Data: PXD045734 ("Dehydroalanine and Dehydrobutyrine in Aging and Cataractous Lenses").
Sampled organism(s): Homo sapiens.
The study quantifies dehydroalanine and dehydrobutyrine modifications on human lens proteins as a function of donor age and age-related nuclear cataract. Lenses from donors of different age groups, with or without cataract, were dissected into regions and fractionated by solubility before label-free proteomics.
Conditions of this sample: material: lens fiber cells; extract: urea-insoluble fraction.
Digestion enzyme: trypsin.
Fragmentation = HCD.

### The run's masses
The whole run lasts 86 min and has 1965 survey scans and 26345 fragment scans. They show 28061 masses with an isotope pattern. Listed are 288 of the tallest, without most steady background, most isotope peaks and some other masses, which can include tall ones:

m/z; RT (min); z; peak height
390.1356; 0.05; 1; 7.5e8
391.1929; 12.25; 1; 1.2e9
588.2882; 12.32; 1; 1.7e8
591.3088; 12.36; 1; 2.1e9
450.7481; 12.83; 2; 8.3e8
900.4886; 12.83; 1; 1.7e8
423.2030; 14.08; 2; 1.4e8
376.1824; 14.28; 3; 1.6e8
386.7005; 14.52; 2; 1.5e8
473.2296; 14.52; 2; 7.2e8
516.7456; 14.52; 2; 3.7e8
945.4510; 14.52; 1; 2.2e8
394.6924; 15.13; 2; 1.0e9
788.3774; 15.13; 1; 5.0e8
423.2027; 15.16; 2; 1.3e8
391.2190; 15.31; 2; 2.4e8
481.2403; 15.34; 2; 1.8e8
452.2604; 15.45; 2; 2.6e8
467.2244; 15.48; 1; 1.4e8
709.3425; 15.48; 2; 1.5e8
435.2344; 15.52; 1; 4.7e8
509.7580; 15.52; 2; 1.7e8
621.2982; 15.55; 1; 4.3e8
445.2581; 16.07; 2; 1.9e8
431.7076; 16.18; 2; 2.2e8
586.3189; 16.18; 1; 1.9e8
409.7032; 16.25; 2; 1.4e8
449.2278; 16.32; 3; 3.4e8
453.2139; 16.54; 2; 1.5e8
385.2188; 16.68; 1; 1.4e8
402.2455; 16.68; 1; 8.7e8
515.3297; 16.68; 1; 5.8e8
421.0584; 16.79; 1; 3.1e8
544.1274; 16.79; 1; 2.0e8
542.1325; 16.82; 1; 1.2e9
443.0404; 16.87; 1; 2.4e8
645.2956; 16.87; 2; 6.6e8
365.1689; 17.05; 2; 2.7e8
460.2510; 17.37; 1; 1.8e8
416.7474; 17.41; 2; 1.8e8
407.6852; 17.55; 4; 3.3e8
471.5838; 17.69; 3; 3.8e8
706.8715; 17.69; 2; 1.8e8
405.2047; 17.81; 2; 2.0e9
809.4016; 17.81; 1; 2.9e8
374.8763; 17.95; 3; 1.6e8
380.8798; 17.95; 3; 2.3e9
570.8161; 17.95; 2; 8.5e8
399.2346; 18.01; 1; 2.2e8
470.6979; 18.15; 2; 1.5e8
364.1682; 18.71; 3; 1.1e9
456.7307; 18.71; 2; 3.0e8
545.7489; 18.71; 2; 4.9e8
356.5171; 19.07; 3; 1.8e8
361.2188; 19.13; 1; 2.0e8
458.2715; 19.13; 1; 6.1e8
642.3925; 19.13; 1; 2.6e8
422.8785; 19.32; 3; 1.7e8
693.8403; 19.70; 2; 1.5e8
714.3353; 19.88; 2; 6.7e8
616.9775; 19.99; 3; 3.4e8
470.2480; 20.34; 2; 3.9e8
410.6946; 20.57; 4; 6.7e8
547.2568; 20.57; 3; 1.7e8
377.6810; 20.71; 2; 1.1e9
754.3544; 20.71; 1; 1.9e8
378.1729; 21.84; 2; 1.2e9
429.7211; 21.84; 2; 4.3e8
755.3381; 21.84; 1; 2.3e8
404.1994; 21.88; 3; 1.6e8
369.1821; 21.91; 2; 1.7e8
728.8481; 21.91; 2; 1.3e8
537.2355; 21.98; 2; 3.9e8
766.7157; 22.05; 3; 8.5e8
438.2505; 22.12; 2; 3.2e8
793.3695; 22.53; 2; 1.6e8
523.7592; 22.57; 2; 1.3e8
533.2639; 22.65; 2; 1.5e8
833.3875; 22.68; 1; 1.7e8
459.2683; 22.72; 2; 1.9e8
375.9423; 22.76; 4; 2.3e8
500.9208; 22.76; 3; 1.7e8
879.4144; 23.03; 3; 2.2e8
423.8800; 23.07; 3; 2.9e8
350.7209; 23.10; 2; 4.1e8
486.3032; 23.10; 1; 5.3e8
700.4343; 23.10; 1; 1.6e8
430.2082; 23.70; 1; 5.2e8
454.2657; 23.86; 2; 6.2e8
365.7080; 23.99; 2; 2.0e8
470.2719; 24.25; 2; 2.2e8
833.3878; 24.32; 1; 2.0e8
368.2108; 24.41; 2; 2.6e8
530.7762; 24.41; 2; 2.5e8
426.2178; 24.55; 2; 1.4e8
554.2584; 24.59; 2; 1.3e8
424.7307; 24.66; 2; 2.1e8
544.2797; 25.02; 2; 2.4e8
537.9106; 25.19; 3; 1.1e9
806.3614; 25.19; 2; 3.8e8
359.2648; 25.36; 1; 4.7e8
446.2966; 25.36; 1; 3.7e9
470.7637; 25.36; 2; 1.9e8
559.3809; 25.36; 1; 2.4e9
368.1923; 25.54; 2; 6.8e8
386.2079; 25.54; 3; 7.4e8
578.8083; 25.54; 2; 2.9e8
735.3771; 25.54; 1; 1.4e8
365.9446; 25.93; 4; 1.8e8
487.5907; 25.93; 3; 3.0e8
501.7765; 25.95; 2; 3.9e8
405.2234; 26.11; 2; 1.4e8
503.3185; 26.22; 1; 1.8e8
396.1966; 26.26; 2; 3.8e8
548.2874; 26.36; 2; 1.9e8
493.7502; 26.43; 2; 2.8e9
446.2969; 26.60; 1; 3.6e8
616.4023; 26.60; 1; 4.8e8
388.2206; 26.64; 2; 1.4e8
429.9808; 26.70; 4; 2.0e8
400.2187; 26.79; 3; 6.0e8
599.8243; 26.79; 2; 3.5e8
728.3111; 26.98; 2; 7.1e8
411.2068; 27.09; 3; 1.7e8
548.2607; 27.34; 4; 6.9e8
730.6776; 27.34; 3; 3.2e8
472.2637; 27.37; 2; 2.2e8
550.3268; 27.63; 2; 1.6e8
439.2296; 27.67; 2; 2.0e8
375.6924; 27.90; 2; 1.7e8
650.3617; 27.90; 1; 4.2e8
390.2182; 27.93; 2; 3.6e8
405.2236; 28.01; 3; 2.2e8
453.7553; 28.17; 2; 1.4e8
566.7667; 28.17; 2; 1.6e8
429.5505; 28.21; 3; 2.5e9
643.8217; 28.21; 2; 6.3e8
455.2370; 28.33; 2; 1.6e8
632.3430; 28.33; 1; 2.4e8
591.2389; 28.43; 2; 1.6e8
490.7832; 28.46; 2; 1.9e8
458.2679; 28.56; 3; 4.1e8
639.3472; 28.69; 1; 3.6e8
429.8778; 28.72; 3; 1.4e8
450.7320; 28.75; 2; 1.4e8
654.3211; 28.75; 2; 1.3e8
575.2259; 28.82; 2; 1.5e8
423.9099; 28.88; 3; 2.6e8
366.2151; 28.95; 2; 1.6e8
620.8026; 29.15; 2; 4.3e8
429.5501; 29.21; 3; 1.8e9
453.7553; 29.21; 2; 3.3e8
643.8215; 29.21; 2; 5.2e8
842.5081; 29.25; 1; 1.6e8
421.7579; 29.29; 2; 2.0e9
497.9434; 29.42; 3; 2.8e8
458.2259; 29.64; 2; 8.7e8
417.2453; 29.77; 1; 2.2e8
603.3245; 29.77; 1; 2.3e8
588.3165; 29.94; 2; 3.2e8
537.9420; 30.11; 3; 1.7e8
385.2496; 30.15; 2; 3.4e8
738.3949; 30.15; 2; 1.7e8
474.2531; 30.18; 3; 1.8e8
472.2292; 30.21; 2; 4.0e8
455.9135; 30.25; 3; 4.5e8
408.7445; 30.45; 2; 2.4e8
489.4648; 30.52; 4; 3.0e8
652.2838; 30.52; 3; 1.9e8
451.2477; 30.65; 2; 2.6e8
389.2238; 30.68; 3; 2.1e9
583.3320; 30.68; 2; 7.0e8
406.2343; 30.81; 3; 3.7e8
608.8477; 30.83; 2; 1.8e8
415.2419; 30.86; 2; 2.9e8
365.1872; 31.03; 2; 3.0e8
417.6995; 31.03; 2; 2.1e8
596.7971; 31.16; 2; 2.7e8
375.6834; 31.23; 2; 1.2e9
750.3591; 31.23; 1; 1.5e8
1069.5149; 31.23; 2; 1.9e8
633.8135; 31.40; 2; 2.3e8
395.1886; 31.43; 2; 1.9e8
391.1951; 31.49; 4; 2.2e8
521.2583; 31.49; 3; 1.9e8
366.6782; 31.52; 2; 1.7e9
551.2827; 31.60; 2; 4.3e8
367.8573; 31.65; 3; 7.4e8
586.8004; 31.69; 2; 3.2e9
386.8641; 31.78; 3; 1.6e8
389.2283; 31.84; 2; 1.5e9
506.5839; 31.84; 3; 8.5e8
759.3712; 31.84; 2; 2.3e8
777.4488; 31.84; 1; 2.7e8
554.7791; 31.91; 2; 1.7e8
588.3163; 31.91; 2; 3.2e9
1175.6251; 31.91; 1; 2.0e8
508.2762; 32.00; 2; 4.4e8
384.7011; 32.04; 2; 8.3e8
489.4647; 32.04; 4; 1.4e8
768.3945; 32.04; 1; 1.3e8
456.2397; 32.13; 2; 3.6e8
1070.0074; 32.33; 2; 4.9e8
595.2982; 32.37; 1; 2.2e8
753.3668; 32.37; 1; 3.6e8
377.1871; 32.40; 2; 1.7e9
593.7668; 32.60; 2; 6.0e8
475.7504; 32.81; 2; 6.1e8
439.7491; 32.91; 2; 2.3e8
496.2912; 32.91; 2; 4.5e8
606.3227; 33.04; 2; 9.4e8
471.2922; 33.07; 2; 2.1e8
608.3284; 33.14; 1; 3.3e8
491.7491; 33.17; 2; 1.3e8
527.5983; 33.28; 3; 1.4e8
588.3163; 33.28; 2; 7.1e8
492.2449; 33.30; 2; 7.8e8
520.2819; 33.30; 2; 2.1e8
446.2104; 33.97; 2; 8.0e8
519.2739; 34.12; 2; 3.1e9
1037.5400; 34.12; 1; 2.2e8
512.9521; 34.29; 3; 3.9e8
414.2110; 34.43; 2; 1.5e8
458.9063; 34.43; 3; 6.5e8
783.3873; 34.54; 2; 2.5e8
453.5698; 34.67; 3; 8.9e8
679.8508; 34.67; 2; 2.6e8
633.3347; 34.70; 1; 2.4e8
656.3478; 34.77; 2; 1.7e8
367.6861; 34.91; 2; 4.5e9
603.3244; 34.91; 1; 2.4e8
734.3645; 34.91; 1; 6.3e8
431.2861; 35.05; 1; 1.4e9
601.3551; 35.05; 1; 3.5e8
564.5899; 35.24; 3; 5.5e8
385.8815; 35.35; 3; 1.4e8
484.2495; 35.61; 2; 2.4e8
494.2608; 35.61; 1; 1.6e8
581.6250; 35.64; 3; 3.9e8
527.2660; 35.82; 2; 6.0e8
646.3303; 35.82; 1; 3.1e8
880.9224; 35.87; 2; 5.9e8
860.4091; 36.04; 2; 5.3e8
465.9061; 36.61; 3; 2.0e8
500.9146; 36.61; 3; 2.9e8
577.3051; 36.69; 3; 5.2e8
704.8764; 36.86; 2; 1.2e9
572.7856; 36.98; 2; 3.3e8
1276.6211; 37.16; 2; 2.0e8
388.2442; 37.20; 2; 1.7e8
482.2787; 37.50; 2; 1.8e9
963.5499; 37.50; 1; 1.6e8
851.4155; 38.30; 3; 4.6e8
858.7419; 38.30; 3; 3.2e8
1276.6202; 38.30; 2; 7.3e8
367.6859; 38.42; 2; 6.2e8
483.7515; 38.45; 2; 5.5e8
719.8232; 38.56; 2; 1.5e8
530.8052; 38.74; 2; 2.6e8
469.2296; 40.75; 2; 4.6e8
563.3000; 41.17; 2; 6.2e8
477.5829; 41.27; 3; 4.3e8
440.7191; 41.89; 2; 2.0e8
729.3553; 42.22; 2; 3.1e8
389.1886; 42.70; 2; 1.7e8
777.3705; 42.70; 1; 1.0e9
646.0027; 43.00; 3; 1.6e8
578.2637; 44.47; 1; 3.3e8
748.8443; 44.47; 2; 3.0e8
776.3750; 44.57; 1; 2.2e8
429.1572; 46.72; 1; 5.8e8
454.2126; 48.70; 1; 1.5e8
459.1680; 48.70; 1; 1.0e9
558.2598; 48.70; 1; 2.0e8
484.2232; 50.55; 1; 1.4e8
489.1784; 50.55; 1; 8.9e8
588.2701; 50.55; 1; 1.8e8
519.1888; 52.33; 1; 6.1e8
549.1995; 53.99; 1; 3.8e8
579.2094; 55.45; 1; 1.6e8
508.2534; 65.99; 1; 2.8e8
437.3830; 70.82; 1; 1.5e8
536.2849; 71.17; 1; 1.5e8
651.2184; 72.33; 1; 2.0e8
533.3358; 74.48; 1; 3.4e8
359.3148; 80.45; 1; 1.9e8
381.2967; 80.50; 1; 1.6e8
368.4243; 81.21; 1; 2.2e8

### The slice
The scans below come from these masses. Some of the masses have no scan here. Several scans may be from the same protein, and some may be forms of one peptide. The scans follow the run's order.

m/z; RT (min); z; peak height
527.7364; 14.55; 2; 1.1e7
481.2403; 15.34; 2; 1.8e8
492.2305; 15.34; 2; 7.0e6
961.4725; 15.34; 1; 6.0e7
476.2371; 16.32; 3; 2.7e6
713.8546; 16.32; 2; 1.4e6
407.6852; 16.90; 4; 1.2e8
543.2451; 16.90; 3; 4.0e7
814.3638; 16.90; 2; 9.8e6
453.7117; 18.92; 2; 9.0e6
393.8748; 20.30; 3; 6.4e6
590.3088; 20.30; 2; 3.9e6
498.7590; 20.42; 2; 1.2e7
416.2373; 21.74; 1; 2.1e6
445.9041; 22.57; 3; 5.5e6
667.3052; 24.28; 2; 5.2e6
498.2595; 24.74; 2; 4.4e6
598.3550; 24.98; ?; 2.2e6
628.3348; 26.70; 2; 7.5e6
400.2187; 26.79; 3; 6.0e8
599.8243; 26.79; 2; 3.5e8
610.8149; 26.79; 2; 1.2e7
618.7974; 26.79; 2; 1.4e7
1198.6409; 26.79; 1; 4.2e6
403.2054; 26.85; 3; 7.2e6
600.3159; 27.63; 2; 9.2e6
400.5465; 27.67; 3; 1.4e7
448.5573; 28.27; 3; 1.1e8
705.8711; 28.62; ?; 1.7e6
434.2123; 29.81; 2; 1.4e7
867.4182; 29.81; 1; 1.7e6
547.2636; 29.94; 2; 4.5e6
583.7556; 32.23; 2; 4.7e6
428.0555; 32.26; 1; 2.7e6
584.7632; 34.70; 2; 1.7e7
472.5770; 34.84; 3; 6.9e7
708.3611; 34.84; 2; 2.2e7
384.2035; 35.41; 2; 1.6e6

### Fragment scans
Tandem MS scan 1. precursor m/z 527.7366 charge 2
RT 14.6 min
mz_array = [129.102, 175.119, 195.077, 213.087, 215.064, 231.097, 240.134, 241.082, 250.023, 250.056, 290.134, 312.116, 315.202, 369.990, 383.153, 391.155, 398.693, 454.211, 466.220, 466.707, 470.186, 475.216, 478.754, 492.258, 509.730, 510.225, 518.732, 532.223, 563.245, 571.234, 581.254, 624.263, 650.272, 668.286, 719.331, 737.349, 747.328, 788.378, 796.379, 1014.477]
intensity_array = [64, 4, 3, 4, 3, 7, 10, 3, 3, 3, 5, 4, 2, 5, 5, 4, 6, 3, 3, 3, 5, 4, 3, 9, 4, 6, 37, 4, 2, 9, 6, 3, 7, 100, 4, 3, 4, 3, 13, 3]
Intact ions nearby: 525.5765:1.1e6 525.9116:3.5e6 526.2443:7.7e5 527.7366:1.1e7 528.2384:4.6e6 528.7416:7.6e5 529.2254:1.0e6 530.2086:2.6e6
Peaks accounted for: nothing assigned
Interpretation: unknown

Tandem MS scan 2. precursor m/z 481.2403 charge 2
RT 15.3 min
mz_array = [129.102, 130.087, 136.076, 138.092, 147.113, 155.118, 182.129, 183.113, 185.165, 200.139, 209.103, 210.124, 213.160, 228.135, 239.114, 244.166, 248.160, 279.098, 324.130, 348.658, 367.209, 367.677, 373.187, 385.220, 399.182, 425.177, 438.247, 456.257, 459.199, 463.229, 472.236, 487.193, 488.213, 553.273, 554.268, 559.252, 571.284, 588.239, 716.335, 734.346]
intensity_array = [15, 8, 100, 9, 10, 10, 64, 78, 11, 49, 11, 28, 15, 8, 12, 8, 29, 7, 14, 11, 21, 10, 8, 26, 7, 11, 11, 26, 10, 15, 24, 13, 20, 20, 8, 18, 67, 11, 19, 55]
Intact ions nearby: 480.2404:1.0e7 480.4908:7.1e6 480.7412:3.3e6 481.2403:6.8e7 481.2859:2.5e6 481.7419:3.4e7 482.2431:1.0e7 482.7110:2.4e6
Peaks accounted for: 147.113: y1 +K, 248.160: y2 +T, 385.220: y3 +H, 456.257: y4 +A, 571.284: y5 +D, 734.346: y6 +Y, 367.677: y6++, 228.135: b2 +QV, 129.102: y1-H2O, 130.087: y1-NH3, 367.209: y3-H2O, 438.247: y4-H2O, 553.273: y5-H2O, 716.335: y6-H2O, 210.124: b2-H2O, 373.187: b3-H2O, 488.213: b4-H2O, 559.252: b5-H2O, 348.658: b6-H2O++, 399.182: b7-H2O++, 200.139: a2, 472.236: prec-H2O++, 209.103: int(AH), 239.114: int(HT), 279.098: int(YD), 324.130: int(DAH), 425.177: int(DAHT), 487.193: int(YDAH), 136.076: imm Y
Interpretation: QVYDAHTK - 99%

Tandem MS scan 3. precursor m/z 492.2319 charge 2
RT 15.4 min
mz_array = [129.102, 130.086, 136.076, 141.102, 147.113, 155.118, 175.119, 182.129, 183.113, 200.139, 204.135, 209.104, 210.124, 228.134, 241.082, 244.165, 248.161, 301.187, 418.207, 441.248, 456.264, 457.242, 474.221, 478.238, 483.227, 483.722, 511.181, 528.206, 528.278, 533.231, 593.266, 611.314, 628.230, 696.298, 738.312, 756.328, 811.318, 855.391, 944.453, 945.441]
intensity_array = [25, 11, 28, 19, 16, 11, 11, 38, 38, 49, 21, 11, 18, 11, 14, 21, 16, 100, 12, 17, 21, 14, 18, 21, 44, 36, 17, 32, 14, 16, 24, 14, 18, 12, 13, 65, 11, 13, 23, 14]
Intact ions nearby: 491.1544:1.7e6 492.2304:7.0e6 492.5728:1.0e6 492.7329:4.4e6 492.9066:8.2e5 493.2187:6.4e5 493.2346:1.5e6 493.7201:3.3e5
Compared with scan 2, the neutral mass is about 21.98 Da heavier. Recurring here: scan 2's b2, y1 and y2. Shifted by that mass: scan 2's y5 to 593.266, y6 to 756.328.
Peaks accounted for: 147.113: y1 +K, 248.161: y2 +T, 593.266: y5 +D(na)AH, 756.328: y6 +Y, 855.391: y7 +V, 228.134: b2 +QV, 528.206: b4 +YD(na), 129.102: y1-H2O, 130.086: y1-NH3, 738.312: y6-H2O, 210.124: b2-H2O, 511.181: b4-NH3, 200.139: a2, 483.227: prec-H2O++, 483.722: prec-NH3++, 209.104: int(AH), 136.076: imm Y
Interpretation: QVYDAHTK with a sodium ion in place of a proton (+21.982 Da) (unlocalised) - 90%

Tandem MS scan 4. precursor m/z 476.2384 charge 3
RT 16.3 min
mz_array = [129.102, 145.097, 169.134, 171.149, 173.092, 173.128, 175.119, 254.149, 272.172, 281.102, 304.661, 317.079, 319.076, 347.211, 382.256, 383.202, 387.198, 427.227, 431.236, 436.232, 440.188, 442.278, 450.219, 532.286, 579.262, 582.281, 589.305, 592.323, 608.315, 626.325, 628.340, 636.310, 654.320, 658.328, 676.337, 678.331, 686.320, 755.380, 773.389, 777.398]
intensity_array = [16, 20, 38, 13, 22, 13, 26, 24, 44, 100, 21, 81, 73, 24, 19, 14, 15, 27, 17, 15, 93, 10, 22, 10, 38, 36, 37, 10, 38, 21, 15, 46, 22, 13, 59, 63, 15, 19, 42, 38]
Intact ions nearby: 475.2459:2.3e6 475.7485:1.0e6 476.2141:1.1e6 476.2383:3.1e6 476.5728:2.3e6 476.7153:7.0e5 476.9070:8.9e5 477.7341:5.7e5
Peaks accounted for: 175.119: y1 +R, 431.236: y3 +QQ, 532.286: y4 +T, 589.305: y5 +G, 676.337: y6 +S, 773.389: y7 +P, 387.198: y7++, 654.320: b6, 658.328: y6-H2O, 755.380: y7-H2O, 440.188: b4-H2O, 636.310: b6-H2O, 626.325: a6
Interpretation: EDGRPVPSGTQQR - 99%

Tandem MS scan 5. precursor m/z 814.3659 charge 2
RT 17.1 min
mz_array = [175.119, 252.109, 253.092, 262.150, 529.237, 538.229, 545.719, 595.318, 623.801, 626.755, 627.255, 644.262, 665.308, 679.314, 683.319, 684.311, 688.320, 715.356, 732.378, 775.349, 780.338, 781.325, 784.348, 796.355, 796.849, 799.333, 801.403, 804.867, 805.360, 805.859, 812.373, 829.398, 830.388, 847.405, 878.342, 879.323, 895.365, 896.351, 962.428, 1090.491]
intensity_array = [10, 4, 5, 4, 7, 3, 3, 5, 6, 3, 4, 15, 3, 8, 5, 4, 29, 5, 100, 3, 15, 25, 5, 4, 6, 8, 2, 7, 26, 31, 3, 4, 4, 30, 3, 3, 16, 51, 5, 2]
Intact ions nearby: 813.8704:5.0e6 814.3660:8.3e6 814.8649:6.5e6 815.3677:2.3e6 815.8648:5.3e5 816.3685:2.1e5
Peaks accounted for: 175.119: y1 +R, 262.150: y2 +S, 595.318: y5 +GYI, 732.378: y6 +H, 847.405: y7 +D, 962.428: y8 +D, 1090.491: y9 +Q, 623.801: y10++ +R, 688.320: y11++ +E, 253.092: b2 +HN(deam), 538.229: b4 +ER, 781.325: b6 +QD, 896.351: b7 +D, 545.719: b9++ +HG, 627.255: b10++ +Y, 715.356: y6-NH3, 829.398: y7-H2O, 830.388: y7-NH3, 679.314: y11-H2O++, 878.342: b7-H2O, 879.323: b7-NH3, 805.360: prec-H2O++, 805.859: prec-NH3++, 529.237: int(N(deam)ERQ)
Interpretation: HN(deam)ERQDDHGYISR - 90%

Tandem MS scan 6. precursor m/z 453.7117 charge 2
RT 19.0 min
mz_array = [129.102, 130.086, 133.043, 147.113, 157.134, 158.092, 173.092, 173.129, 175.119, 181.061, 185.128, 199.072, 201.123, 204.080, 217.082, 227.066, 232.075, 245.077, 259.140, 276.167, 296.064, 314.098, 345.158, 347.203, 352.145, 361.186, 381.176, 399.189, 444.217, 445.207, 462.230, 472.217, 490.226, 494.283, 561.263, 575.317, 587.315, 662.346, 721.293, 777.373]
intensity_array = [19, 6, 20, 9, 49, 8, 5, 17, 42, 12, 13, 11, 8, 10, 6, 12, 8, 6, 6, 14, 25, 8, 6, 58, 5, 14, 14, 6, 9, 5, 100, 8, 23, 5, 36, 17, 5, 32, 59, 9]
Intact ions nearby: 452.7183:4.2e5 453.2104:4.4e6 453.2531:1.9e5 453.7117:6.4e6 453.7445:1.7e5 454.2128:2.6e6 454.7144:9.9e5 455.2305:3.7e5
Peaks accounted for: 175.119: y1 +R, 276.167: y2 +T, 347.203: y3 +A, 462.230: y4 +D, 575.317: y5 +L, 662.346: y6 +S, 777.373: y7 +D, 245.077: b2 +ED, 158.092: y1-NH3, 259.140: y2-NH3, 444.217: y4-H2O, 227.066: b2-H2O, 314.098: b3-H2O, 217.082: a2, 173.092: int(AT), 173.129: int(SL-CO), 201.123: int(SL)
Interpretation: EDSLDATR - 99%
Probable co-eluting peptide: ALC(cam)AEADR, 2+, precursor 453.21. Ions: 185.128: b2, 345.158: b3, 361.186: y3, 490.226: y4, 561.263: y5, 721.293: y6

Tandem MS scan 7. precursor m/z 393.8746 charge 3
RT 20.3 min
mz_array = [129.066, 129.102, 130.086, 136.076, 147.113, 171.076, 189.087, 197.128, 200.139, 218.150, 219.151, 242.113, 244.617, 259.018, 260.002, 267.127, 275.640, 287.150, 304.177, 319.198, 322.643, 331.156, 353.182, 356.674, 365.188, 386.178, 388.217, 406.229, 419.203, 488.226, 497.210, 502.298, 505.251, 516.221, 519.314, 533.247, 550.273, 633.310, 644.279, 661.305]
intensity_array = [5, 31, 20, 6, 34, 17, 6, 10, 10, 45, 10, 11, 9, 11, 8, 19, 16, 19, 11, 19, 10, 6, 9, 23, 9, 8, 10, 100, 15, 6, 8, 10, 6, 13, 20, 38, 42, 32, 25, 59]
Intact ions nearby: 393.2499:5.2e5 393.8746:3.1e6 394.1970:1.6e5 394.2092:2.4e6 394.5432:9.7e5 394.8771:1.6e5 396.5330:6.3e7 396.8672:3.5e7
Peaks accounted for: 147.113: y1 +K, 218.150: y2 +A, 319.198: y3 +T, 406.229: y4 +S, 519.314: y5 +I, 304.177: b2 +FR, 419.203: b3 +D, 533.247: b4 +N, 267.127: b4++, 661.305: b5 +Q, 331.156: b5++, 129.102: y1-H2O, 130.086: y1-NH3, 200.139: y2-H2O, 388.217: y4-H2O, 287.150: b2-NH3, 516.221: b4-NH3, 644.279: b5-NH3, 322.643: b5-NH3++, 505.251: a4, 633.310: a5, 171.076: int(ST-H2O), 189.087: int(ST), 386.178: int(RDN), 219.151: y2 isotope
Interpretation: FRDNQISTAK - 99%

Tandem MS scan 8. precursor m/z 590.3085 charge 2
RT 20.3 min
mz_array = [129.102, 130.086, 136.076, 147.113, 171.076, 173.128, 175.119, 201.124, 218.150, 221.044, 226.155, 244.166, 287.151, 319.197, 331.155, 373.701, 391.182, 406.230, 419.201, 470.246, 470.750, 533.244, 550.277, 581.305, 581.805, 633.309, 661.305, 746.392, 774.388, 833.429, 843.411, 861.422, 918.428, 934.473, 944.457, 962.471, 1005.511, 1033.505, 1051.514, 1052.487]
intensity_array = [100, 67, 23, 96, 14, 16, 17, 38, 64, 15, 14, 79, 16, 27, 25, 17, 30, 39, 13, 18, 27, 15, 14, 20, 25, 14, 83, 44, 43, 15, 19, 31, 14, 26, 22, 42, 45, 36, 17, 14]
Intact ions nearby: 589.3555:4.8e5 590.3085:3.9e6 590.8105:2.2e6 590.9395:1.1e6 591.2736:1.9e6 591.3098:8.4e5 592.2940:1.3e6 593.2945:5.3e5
Same neutral mass as scan 7, at another charge and at about the same time. Shared peaks include that scan's b3, b4, b5, b5++, y1, y2, y3 and y4.
Peaks accounted for: 147.113: y1 +K, 218.150: y2 +A, 319.197: y3 +T, 406.230: y4 +S, 419.201: b3 +FRD, 533.244: b4 +N, 661.305: b5 +Q, 331.155: b5++, 774.388: b6 +I, 861.422: b7 +S, 962.471: b8 +T, 1033.505: b9 +A, 129.102: y1-H2O, 130.086: y1-NH3, 201.124: y2-NH3, 287.151: b2-NH3, 843.411: b7-H2O, 944.457: b8-H2O, 633.309: a5, 746.392: a6, 833.429: a7, 934.473: a8, 1005.511: a9, 581.305: prec-H2O++, 581.805: prec-H2O++ isotope
Interpretation: FRDNQISTAK - 99%

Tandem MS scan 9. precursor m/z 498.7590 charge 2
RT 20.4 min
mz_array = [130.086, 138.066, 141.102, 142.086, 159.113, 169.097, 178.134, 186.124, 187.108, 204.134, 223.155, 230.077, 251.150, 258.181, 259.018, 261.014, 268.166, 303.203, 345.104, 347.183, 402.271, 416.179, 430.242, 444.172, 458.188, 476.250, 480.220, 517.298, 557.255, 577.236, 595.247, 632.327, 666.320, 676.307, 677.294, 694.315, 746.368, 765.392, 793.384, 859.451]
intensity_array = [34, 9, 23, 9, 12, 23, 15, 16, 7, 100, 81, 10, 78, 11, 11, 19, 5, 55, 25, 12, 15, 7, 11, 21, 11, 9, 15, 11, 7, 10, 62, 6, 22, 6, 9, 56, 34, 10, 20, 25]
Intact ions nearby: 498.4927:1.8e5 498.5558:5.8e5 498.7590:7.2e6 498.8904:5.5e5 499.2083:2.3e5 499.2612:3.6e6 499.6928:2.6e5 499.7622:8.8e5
Peaks accounted for: nothing assigned
Interpretation: unassigned

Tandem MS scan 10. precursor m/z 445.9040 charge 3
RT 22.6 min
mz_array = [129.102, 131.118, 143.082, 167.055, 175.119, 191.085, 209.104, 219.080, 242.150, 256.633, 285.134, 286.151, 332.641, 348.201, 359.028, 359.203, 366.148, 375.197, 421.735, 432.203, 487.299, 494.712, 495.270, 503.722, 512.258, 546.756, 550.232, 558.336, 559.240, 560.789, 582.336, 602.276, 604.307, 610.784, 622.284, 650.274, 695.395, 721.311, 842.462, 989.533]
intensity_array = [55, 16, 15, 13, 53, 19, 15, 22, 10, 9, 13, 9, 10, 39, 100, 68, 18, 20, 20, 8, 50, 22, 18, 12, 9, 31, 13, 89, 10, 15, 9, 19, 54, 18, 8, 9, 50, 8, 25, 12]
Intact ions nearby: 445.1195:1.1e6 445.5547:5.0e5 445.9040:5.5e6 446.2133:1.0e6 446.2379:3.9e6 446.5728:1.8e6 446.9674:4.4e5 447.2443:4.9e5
Peaks accounted for: 175.119: y1 +R, 359.203: y3 +PS, 487.299: y4 +K, 558.336: y5 +A, 695.395: y6 +H, 348.201: y6++, 842.462: y7 +F, 421.735: y7++, 989.533: y8 +F, 495.270: y8++, 560.789: y9++ +M, 604.307: y10++ +S, 191.085: int(SM-CO), 209.104: int(HA), 219.080: int(SM), 285.134: int(FH), 366.148: int(SMF), 432.203: int(FFH)
Interpretation: KSMFFHAKPSR - 99%

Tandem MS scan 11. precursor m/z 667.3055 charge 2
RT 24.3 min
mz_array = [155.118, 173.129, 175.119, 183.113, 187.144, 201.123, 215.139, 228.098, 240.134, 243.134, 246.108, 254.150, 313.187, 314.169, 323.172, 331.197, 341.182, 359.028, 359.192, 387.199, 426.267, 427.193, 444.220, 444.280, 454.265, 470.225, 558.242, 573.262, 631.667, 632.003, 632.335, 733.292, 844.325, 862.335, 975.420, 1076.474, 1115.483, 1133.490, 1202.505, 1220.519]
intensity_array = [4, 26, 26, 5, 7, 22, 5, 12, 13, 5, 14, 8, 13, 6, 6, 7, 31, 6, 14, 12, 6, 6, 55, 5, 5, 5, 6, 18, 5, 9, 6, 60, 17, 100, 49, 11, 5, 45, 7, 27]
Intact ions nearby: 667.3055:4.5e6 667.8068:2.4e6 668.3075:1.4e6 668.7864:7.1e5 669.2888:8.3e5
Peaks accounted for: 175.119: y1 +R, 387.199: y3 +PN(deam), 444.220: y4 +G, 573.262: y5 +E, 733.292: y6 +C(cam), 862.335: y7 +E, 975.420: y8 +I, 1076.474: y9 +T, 1133.490: y10 +G, 1220.519: y11 +S, 201.123: b2 +LS, 359.192: b4 +GT, 427.193: y4-NH3, 844.325: y7-H2O, 1115.483: y10-H2O, 558.242: y10-H2O++, 1202.505: y11-H2O, 183.113: b2-H2O, 240.134: b3-H2O, 341.182: b4-H2O, 454.265: b5-H2O, 173.129: a2, 331.197: a4, 187.144: int(TI-CO), 215.139: int(TI), 228.098: int(SGT-H2O), 243.134: int(IE), 246.108: int(SGT)
Interpretation: LSGTIEC(cam)EGPN(deam)R - 98%

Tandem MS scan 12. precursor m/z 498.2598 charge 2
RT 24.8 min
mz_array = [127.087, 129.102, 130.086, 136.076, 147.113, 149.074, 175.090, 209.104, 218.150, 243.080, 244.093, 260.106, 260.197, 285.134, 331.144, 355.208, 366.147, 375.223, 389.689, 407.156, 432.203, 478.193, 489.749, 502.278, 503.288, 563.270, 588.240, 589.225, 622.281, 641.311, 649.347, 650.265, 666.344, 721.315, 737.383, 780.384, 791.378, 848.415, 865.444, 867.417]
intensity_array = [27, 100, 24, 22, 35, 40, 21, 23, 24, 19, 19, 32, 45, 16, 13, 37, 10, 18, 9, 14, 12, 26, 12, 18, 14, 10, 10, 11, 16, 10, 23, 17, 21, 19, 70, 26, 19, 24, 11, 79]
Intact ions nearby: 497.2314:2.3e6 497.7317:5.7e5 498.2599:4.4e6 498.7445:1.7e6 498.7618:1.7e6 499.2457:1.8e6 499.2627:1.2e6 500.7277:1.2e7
Against scan 10, this peptide measures about 340.19 Da lighter. Moved by the same mass: that scan's y4 to 147.113 (y1 here), y5 to 218.150 (y2 here), y6 to 355.208 (y3 here), y7 to 502.278 (y4 here), y8 to 649.347 (y5 here).
Peaks accounted for: 147.113: y1 +K, 218.150: y2 +A, 355.208: y3 +H, 502.278: y4 +F, 649.347: y5 +F, 780.384: y6 +M, 867.417: y7 +S, 641.311: b5, 389.689: b6++ +H, 129.102: y1-H2O, 130.086: y1-NH3, 489.749: prec-NH3++, 366.147: int(SMF), 432.203: int(FFH)
Interpretation: KSMFFHAK - 99%

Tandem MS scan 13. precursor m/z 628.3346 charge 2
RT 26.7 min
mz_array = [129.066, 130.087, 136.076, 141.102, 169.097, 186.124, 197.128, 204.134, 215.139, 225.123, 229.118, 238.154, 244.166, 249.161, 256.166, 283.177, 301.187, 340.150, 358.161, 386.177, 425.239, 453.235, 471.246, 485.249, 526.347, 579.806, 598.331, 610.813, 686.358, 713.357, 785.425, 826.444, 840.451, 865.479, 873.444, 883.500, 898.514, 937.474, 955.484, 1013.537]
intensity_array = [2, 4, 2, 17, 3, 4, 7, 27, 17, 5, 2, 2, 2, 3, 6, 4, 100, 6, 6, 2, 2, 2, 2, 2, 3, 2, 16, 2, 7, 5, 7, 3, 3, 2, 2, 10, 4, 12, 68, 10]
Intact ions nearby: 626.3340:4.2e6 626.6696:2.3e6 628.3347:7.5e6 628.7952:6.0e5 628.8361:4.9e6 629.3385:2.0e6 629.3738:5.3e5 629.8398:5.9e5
Peaks accounted for: nothing assigned
Interpretation: no peptide assigned

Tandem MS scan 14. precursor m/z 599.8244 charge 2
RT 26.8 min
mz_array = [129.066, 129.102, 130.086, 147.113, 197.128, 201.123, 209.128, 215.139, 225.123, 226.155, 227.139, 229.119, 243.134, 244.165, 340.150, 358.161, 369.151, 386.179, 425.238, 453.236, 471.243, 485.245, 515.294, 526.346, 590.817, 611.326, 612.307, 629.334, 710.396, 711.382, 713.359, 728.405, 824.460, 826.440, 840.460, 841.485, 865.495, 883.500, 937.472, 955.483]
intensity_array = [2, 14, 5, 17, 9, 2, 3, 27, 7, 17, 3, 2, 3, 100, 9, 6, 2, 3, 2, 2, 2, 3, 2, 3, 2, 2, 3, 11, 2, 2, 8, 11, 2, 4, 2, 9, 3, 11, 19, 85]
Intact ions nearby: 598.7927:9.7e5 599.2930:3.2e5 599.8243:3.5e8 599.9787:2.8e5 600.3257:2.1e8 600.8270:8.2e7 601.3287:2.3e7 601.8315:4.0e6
Peaks accounted for: 147.113: y1 +K, 244.165: y2 +P, 515.294: y4 +RD, 629.334: y5 +N, 728.405: y6 +V, 841.485: y7 +L, 243.134: b2 +EI, 358.161: b3 +D, 471.243: b4 +L, 840.460: b7 +VNR, 955.483: b8 +D, 129.102: y1-H2O, 130.086: y1-NH3, 226.155: y2-H2O, 227.139: y2-NH3, 611.326: y5-H2O, 612.307: y5-NH3, 710.396: y6-H2O, 711.382: y6-NH3, 824.460: y7-NH3, 225.123: b2-H2O, 340.150: b3-H2O, 453.236: b4-H2O, 937.472: b8-H2O, 215.139: a2, 590.817: prec-H2O++, 201.123: int(ID-CO), 229.119: int(ID), 386.179: int(NRD), 485.245: int(VNRD)
Interpretation: EIDLVNRDPK - 99%

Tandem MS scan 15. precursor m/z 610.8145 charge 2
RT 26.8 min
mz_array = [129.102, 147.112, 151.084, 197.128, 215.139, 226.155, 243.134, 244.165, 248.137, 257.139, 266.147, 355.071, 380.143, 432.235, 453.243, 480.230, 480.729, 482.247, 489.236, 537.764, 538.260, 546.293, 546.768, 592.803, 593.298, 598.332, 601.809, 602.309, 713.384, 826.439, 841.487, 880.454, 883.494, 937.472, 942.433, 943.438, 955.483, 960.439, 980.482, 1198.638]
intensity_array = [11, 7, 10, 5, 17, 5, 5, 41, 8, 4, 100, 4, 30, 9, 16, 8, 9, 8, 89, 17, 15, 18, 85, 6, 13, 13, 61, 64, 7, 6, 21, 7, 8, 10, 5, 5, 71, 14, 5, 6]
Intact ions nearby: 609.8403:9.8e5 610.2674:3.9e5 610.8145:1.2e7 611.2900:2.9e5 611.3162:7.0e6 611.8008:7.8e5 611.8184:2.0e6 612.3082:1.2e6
Relative to scan 14, the neutral mass is about 21.98 Da heavier. Shared peaks include scan 14's b2, y1, y2 and y7. Shifted by that mass: scan 14's b3 to 380.143.
Peaks accounted for: 147.112: y1 +K, 244.165: y2 +P, 841.487: y7, 546.293: y9++ +ID(na), 243.134: b2 +EI, 380.143: b3 +D(na), 489.236: b8++, 537.764: b9++ +P, 129.102: y1-H2O, 226.155: y2-H2O, 960.439: b8-NH3, 480.230: b8-H2O++, 480.729: b8-NH3++, 215.139: a2, 601.809: prec-H2O++, 602.309: prec-NH3++
Interpretation: EIDLVNRDPK plus a sodium ion in place of a proton (+21.982 Da), site not determined - 90%

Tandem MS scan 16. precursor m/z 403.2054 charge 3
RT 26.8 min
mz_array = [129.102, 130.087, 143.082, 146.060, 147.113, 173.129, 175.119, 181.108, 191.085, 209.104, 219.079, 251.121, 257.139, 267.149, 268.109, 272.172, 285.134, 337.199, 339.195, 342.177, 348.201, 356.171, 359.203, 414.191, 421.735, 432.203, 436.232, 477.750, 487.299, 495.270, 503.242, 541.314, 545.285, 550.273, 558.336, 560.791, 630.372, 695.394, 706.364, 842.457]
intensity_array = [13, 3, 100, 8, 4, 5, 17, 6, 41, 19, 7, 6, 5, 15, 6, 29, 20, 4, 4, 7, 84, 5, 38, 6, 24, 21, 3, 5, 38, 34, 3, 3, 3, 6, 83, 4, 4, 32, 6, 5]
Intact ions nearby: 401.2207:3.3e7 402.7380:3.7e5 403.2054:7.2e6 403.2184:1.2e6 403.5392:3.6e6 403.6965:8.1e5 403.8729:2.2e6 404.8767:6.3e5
Compared with scan 10, the neutral mass is about 128.10 Da lighter. The peaks in common include scan 10's y4, y5, y6, y6++, y7, y7++, y8++ and y9++.
Peaks accounted for: 175.119: y1 +R, 359.203: y3 +PS, 487.299: y4 +K, 558.336: y5 +A, 695.394: y6 +H, 348.201: y6++, 842.457: y7 +F, 421.735: y7++, 495.270: y8++ +F, 560.791: y9++ +M, 219.079: b2 +SM, 342.177: y3-NH3, 541.314: y5-NH3, 339.195: y6-H2O++, 191.085: a2, 181.108: int(HA-CO), 209.104: int(HA), 257.139: int(FH-CO), 285.134: int(FH), 337.199: int(HAK), 356.171: int(FHA), 432.203: int(FFH), 503.242: int(FFHA)
Interpretation: SMFFHAKPSR - 99%

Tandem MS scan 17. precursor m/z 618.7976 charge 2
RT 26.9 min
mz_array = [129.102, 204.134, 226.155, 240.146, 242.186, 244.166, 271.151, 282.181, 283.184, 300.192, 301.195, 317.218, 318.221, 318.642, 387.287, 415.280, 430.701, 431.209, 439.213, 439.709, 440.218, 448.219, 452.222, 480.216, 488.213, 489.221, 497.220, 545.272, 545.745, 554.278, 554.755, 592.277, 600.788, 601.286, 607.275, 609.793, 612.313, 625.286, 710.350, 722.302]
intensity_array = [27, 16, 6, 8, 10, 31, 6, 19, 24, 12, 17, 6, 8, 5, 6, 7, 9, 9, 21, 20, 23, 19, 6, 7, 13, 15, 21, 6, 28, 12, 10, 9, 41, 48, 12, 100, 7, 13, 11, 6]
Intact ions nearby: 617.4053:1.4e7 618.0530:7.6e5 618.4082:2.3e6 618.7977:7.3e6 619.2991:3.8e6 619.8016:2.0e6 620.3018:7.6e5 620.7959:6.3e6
Peaks accounted for: nothing assigned
Interpretation: not identified

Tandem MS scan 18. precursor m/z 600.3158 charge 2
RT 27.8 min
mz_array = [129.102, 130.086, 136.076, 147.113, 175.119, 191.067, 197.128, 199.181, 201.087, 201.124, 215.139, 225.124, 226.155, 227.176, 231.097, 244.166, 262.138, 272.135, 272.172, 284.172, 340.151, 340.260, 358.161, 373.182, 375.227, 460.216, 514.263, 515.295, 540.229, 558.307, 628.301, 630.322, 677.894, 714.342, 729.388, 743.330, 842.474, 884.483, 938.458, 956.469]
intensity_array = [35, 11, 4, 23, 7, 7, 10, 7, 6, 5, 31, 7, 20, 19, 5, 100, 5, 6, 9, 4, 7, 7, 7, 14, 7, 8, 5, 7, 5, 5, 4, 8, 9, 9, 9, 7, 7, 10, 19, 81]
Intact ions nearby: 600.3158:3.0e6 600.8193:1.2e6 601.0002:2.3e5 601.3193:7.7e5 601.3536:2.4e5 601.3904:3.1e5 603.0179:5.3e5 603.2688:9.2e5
Compared with scan 14, the neutral mass is about 0.98 Da heavier. The peaks in common include scan 14's b3, y1, y2 and y4. Moved by the same mass: scan 14's b8 to 956.469, y5 to 630.322, y6 to 729.388, y7 to 842.474.
Peaks accounted for: 147.113: y1 +K, 244.166: y2 +P, 515.295: y4 +RD, 630.322: y5 +N(deam), 729.388: y6 +V, 842.474: y7 +L, 358.161: b3 +EID, 956.469: b8, 129.102: y1-H2O, 130.086: y1-NH3, 226.155: y2-H2O, 225.124: b2-H2O, 340.151: b3-H2O, 938.458: b8-H2O, 215.139: a2, 272.135: int(N(deam)R)
Interpretation: EIDLVN(deam)RDPK - 90%

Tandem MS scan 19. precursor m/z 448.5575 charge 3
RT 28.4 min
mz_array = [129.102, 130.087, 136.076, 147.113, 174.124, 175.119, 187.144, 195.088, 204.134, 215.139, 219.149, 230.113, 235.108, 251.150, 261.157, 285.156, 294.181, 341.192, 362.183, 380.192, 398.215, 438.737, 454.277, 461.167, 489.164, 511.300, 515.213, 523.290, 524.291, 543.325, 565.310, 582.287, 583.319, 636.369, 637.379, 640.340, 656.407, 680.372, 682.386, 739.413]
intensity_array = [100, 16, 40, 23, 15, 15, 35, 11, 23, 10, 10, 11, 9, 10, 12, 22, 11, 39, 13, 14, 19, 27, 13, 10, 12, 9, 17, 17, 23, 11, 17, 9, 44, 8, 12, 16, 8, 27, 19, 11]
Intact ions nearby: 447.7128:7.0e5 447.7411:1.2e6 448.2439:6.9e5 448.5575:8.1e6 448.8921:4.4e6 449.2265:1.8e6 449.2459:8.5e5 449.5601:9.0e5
Peaks accounted for: 147.113: y1 +K, 204.134: y2 +G, 341.192: y3 +H, 454.277: y4 +I, 583.319: y5 +E, 682.386: y6 +V, 285.156: b2 +(cam)-VQ, 515.213: b4 +DD, 130.087: y1-NH3, 565.310: y5-H2O, 129.102: a1, 195.088: int(HG), 251.150: int(IH), 362.183: int(EIH-H2O), 380.192: int(EIH)
Interpretation: (cam)-VQDDFVEIHGK - 75%; else other - 25%

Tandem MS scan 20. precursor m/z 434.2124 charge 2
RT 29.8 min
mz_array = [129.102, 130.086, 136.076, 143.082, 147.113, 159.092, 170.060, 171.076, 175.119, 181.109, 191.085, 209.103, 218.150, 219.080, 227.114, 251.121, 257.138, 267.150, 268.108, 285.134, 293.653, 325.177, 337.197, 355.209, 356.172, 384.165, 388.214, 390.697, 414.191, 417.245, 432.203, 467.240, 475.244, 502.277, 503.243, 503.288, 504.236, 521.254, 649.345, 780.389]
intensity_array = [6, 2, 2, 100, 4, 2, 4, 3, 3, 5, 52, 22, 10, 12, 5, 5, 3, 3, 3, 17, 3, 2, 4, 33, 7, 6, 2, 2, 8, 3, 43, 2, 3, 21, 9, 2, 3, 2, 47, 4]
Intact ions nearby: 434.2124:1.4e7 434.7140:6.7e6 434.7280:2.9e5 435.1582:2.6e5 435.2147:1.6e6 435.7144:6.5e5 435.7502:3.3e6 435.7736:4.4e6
Relative to scan 12, this peptide measures about 128.09 Da lighter. Shared peaks include that scan's y1, y2, y3, y4, y5 and y6.
Peaks accounted for: 147.113: y1 +K, 218.150: y2 +A, 355.209: y3 +H, 502.277: y4 +F, 649.345: y5 +F, 325.177: y5++, 780.389: y6 +M, 390.697: y6++, 219.080: b2 +SM, 129.102: y1-H2O, 130.086: y1-NH3, 337.197: y3-H2O, 191.085: a2, 181.109: int(HA-CO), 209.103: int(HA), 257.138: int(FH-CO), 285.134: int(FH), 356.172: int(FHA), 432.203: int(FFH), 503.243: int(FFHA)
Interpretation: SMFFHAK - 99%

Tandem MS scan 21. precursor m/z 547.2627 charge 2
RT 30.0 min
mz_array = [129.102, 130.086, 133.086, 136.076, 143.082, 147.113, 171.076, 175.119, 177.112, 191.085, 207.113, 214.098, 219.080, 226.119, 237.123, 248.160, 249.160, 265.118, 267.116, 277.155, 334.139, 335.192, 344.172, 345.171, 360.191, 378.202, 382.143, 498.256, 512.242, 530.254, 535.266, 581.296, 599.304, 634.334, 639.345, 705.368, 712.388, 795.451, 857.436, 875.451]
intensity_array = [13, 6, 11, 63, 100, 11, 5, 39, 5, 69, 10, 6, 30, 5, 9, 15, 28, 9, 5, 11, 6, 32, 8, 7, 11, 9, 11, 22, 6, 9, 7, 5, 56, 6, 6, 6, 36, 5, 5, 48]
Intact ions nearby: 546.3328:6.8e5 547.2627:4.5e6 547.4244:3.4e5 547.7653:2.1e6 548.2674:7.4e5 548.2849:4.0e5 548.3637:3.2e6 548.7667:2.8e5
Peaks accounted for: 147.113: y1 +K, 248.160: y2 +T, 335.192: y3 +S, 498.256: y4 +Y, 599.304: y5 +T, 712.388: y6 +I, 875.451: y7 +Y, 219.080: b2 +SM, 382.143: b3 +Y, 129.102: y1-H2O, 130.086: y1-NH3, 581.296: y5-H2O, 857.436: y7-H2O, 191.085: a2, 237.123: int(TY-CO), 249.160: int(YI-CO), 265.118: int(TY), 277.155: int(YI), 360.191: int(YIT-H2O), 378.202: int(YIT), 136.076: imm Y
Interpretation: SMYITYSTK - 99%

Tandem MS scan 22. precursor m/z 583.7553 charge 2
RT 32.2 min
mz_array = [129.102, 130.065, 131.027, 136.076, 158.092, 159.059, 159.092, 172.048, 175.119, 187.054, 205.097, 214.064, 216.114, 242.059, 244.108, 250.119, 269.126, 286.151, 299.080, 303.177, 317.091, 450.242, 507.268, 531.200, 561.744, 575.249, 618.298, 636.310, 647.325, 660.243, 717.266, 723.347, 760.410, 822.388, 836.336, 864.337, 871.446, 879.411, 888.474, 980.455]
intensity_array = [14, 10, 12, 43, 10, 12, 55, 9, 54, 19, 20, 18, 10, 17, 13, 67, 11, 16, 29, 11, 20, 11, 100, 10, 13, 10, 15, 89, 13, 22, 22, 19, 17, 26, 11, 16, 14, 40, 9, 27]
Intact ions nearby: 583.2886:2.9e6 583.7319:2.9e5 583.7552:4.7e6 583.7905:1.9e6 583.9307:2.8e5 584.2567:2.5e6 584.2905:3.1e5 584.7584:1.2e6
Peaks accounted for: nothing assigned
Interpretation: no reliable match

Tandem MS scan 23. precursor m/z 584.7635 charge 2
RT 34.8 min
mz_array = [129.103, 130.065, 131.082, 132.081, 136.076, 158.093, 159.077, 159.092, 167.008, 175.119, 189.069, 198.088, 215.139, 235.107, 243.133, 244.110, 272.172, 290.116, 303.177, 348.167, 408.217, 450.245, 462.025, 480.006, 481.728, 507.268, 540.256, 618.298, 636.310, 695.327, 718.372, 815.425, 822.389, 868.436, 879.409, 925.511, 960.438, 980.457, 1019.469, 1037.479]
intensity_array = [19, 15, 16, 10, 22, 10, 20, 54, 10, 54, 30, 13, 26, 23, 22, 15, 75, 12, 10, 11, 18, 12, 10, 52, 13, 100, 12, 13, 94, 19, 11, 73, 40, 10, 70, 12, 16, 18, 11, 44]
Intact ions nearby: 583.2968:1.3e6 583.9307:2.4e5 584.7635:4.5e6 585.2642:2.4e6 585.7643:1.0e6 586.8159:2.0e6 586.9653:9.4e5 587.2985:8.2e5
Peaks accounted for: 175.119: y1 +R, 303.177: y2 +Q, 450.245: y3 +F, 507.268: y4 +G, 636.310: y5 +E, 822.389: y6 +W, 879.409: y7 +G, 980.457: y8 +T, 1037.479: y9 +G, 189.069: b2 +MG, 290.116: b3 +T, 158.093: y1-NH3, 618.298: y5-H2O, 481.728: y8-H2O++, 1019.469: y9-H2O, 131.082: int(GT-CO), 159.077: int(GT), 244.110: int(GW), 159.092: imm W
Interpretation: MGTGWEGFQR - 99%

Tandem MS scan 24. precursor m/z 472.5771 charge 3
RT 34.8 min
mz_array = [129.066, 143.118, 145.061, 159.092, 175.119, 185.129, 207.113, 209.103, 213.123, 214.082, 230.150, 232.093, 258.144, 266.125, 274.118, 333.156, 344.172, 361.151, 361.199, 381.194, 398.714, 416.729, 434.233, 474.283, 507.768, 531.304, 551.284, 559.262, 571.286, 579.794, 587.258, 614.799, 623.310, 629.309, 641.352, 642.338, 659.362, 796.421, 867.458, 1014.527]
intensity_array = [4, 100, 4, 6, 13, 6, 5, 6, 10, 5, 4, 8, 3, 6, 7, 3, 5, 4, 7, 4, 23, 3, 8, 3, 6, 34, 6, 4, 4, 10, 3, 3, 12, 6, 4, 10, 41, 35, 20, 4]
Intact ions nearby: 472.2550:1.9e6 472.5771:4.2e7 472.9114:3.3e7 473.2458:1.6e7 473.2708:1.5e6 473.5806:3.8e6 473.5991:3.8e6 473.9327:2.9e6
Peaks accounted for: 175.119: y1 +R, 361.199: y2 +W, 474.283: y3 +L, 531.304: y4 +G, 659.362: y5 +Q, 796.421: y6 +H, 398.714: y6++, 867.458: y7 +A, 434.233: y7++, 1014.527: y8 +F, 507.768: y8++, 551.284: y9++ +S, 579.794: y10++ +G, 623.310: y11++ +S, 258.144: b2 +(cam)-LS, 344.172: y2-NH3, 642.338: y5-NH3, 571.286: y10-NH3++, 614.799: y11-NH3++, 143.118: a1, 230.150: a2, 145.061: int(SG), 209.103: int(AH), 214.082: int(SGS-H2O), 232.093: int(SGS), 266.125: int(HQ), 159.092: imm W
Interpretation: (cam)-LSGSFAHQGLWR - 85%; else other - 15%

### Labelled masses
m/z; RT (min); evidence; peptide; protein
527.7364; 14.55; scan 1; not assigned; -
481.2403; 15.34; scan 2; QVYDAHTK; CAV1
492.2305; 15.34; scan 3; QVYDAHTK, carrying a sodium ion in place of a proton (+21.982 Da) at an undetermined site; CAV1
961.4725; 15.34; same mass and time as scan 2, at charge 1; QVYDAHTK; CAV1
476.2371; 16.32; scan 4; EDGRPVPSGTQQR; HSPG2
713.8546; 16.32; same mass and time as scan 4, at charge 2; EDGRPVPSGTQQR; HSPG2
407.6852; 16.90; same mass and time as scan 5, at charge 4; HN(deam)ERQDDHGYISR; CRYAA
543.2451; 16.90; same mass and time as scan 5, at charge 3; HN(deam)ERQDDHGYISR; CRYAA
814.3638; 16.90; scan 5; HN(deam)ERQDDHGYISR; CRYAA
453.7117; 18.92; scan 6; EDSLDATR; ATP8A2
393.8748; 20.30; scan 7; FRDNQISTAK; ATP8A2
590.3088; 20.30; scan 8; FRDNQISTAK; ATP8A2
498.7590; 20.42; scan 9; not assigned; -
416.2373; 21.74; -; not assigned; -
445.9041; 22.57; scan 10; KSMFFHAKPSR; SLC19A3
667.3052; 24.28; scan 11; LSGTIEC(cam)EGPN(deam)R; ATP8A2
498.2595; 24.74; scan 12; KSMFFHAK; SLC19A3
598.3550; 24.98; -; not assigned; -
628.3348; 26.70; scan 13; not assigned; -
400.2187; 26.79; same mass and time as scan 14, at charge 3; EIDLVNRDPK; CAV1 (or a close relative)
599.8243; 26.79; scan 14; EIDLVNRDPK; CAV1 (or a close relative)
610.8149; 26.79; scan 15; EIDLVNRDPK and a sodium ion in place of a proton (+21.982 Da), position not fixed by the fragments; CAV1 (or a close relative)
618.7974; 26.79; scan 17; not assigned; -
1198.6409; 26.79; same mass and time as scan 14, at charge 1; EIDLVNRDPK; CAV1 (or a close relative)
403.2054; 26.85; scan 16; SMFFHAKPSR; SLC19A3
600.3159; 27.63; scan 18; EIDLVN(deam)RDPK; CAV1 (or a close relative)
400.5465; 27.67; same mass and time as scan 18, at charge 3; EIDLVN(deam)RDPK; CAV1 (or a close relative)
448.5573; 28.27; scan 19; (cam)-VQDDFVEIHGK (uncertain); CRYAA, if the peptide is right
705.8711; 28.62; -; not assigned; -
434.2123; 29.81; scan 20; SMFFHAK; SLC19A3
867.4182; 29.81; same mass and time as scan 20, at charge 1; SMFFHAK; SLC19A3
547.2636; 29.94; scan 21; SMYITYSTK; SLC19A3
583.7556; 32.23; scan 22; not assigned; -
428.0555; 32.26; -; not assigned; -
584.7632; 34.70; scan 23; MGTGWEGFQR; LENEP
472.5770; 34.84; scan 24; (cam)-LSGSFAHQGLWR; LIM2
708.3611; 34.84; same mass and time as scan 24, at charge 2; (cam)-LSGSFAHQGLWR; LIM2
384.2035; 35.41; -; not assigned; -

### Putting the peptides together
- Scans 2, 3, 14, 15 and 18: 2 peptides of Caveolin-1 (CAV1, Q03135). These scans cover residues 40-57 of its 178 residues. 1 of the peptides could also come from a close relative.
- Scans 6, 7, 8 and 11: 3 peptides of Phospholipid-transporting ATPase IB (ATP8A2, Q9NTI2). These scans cover residues 68-77, 234-245 and 733-740 of its 1188 residues.
- Scans 10, 12, 16, 20 and 21: 5 peptides of Thiamine transporter 2 (SLC19A3, Q9BZV2). These scans cover residues 195-205 and 457-465 of its 496 residues.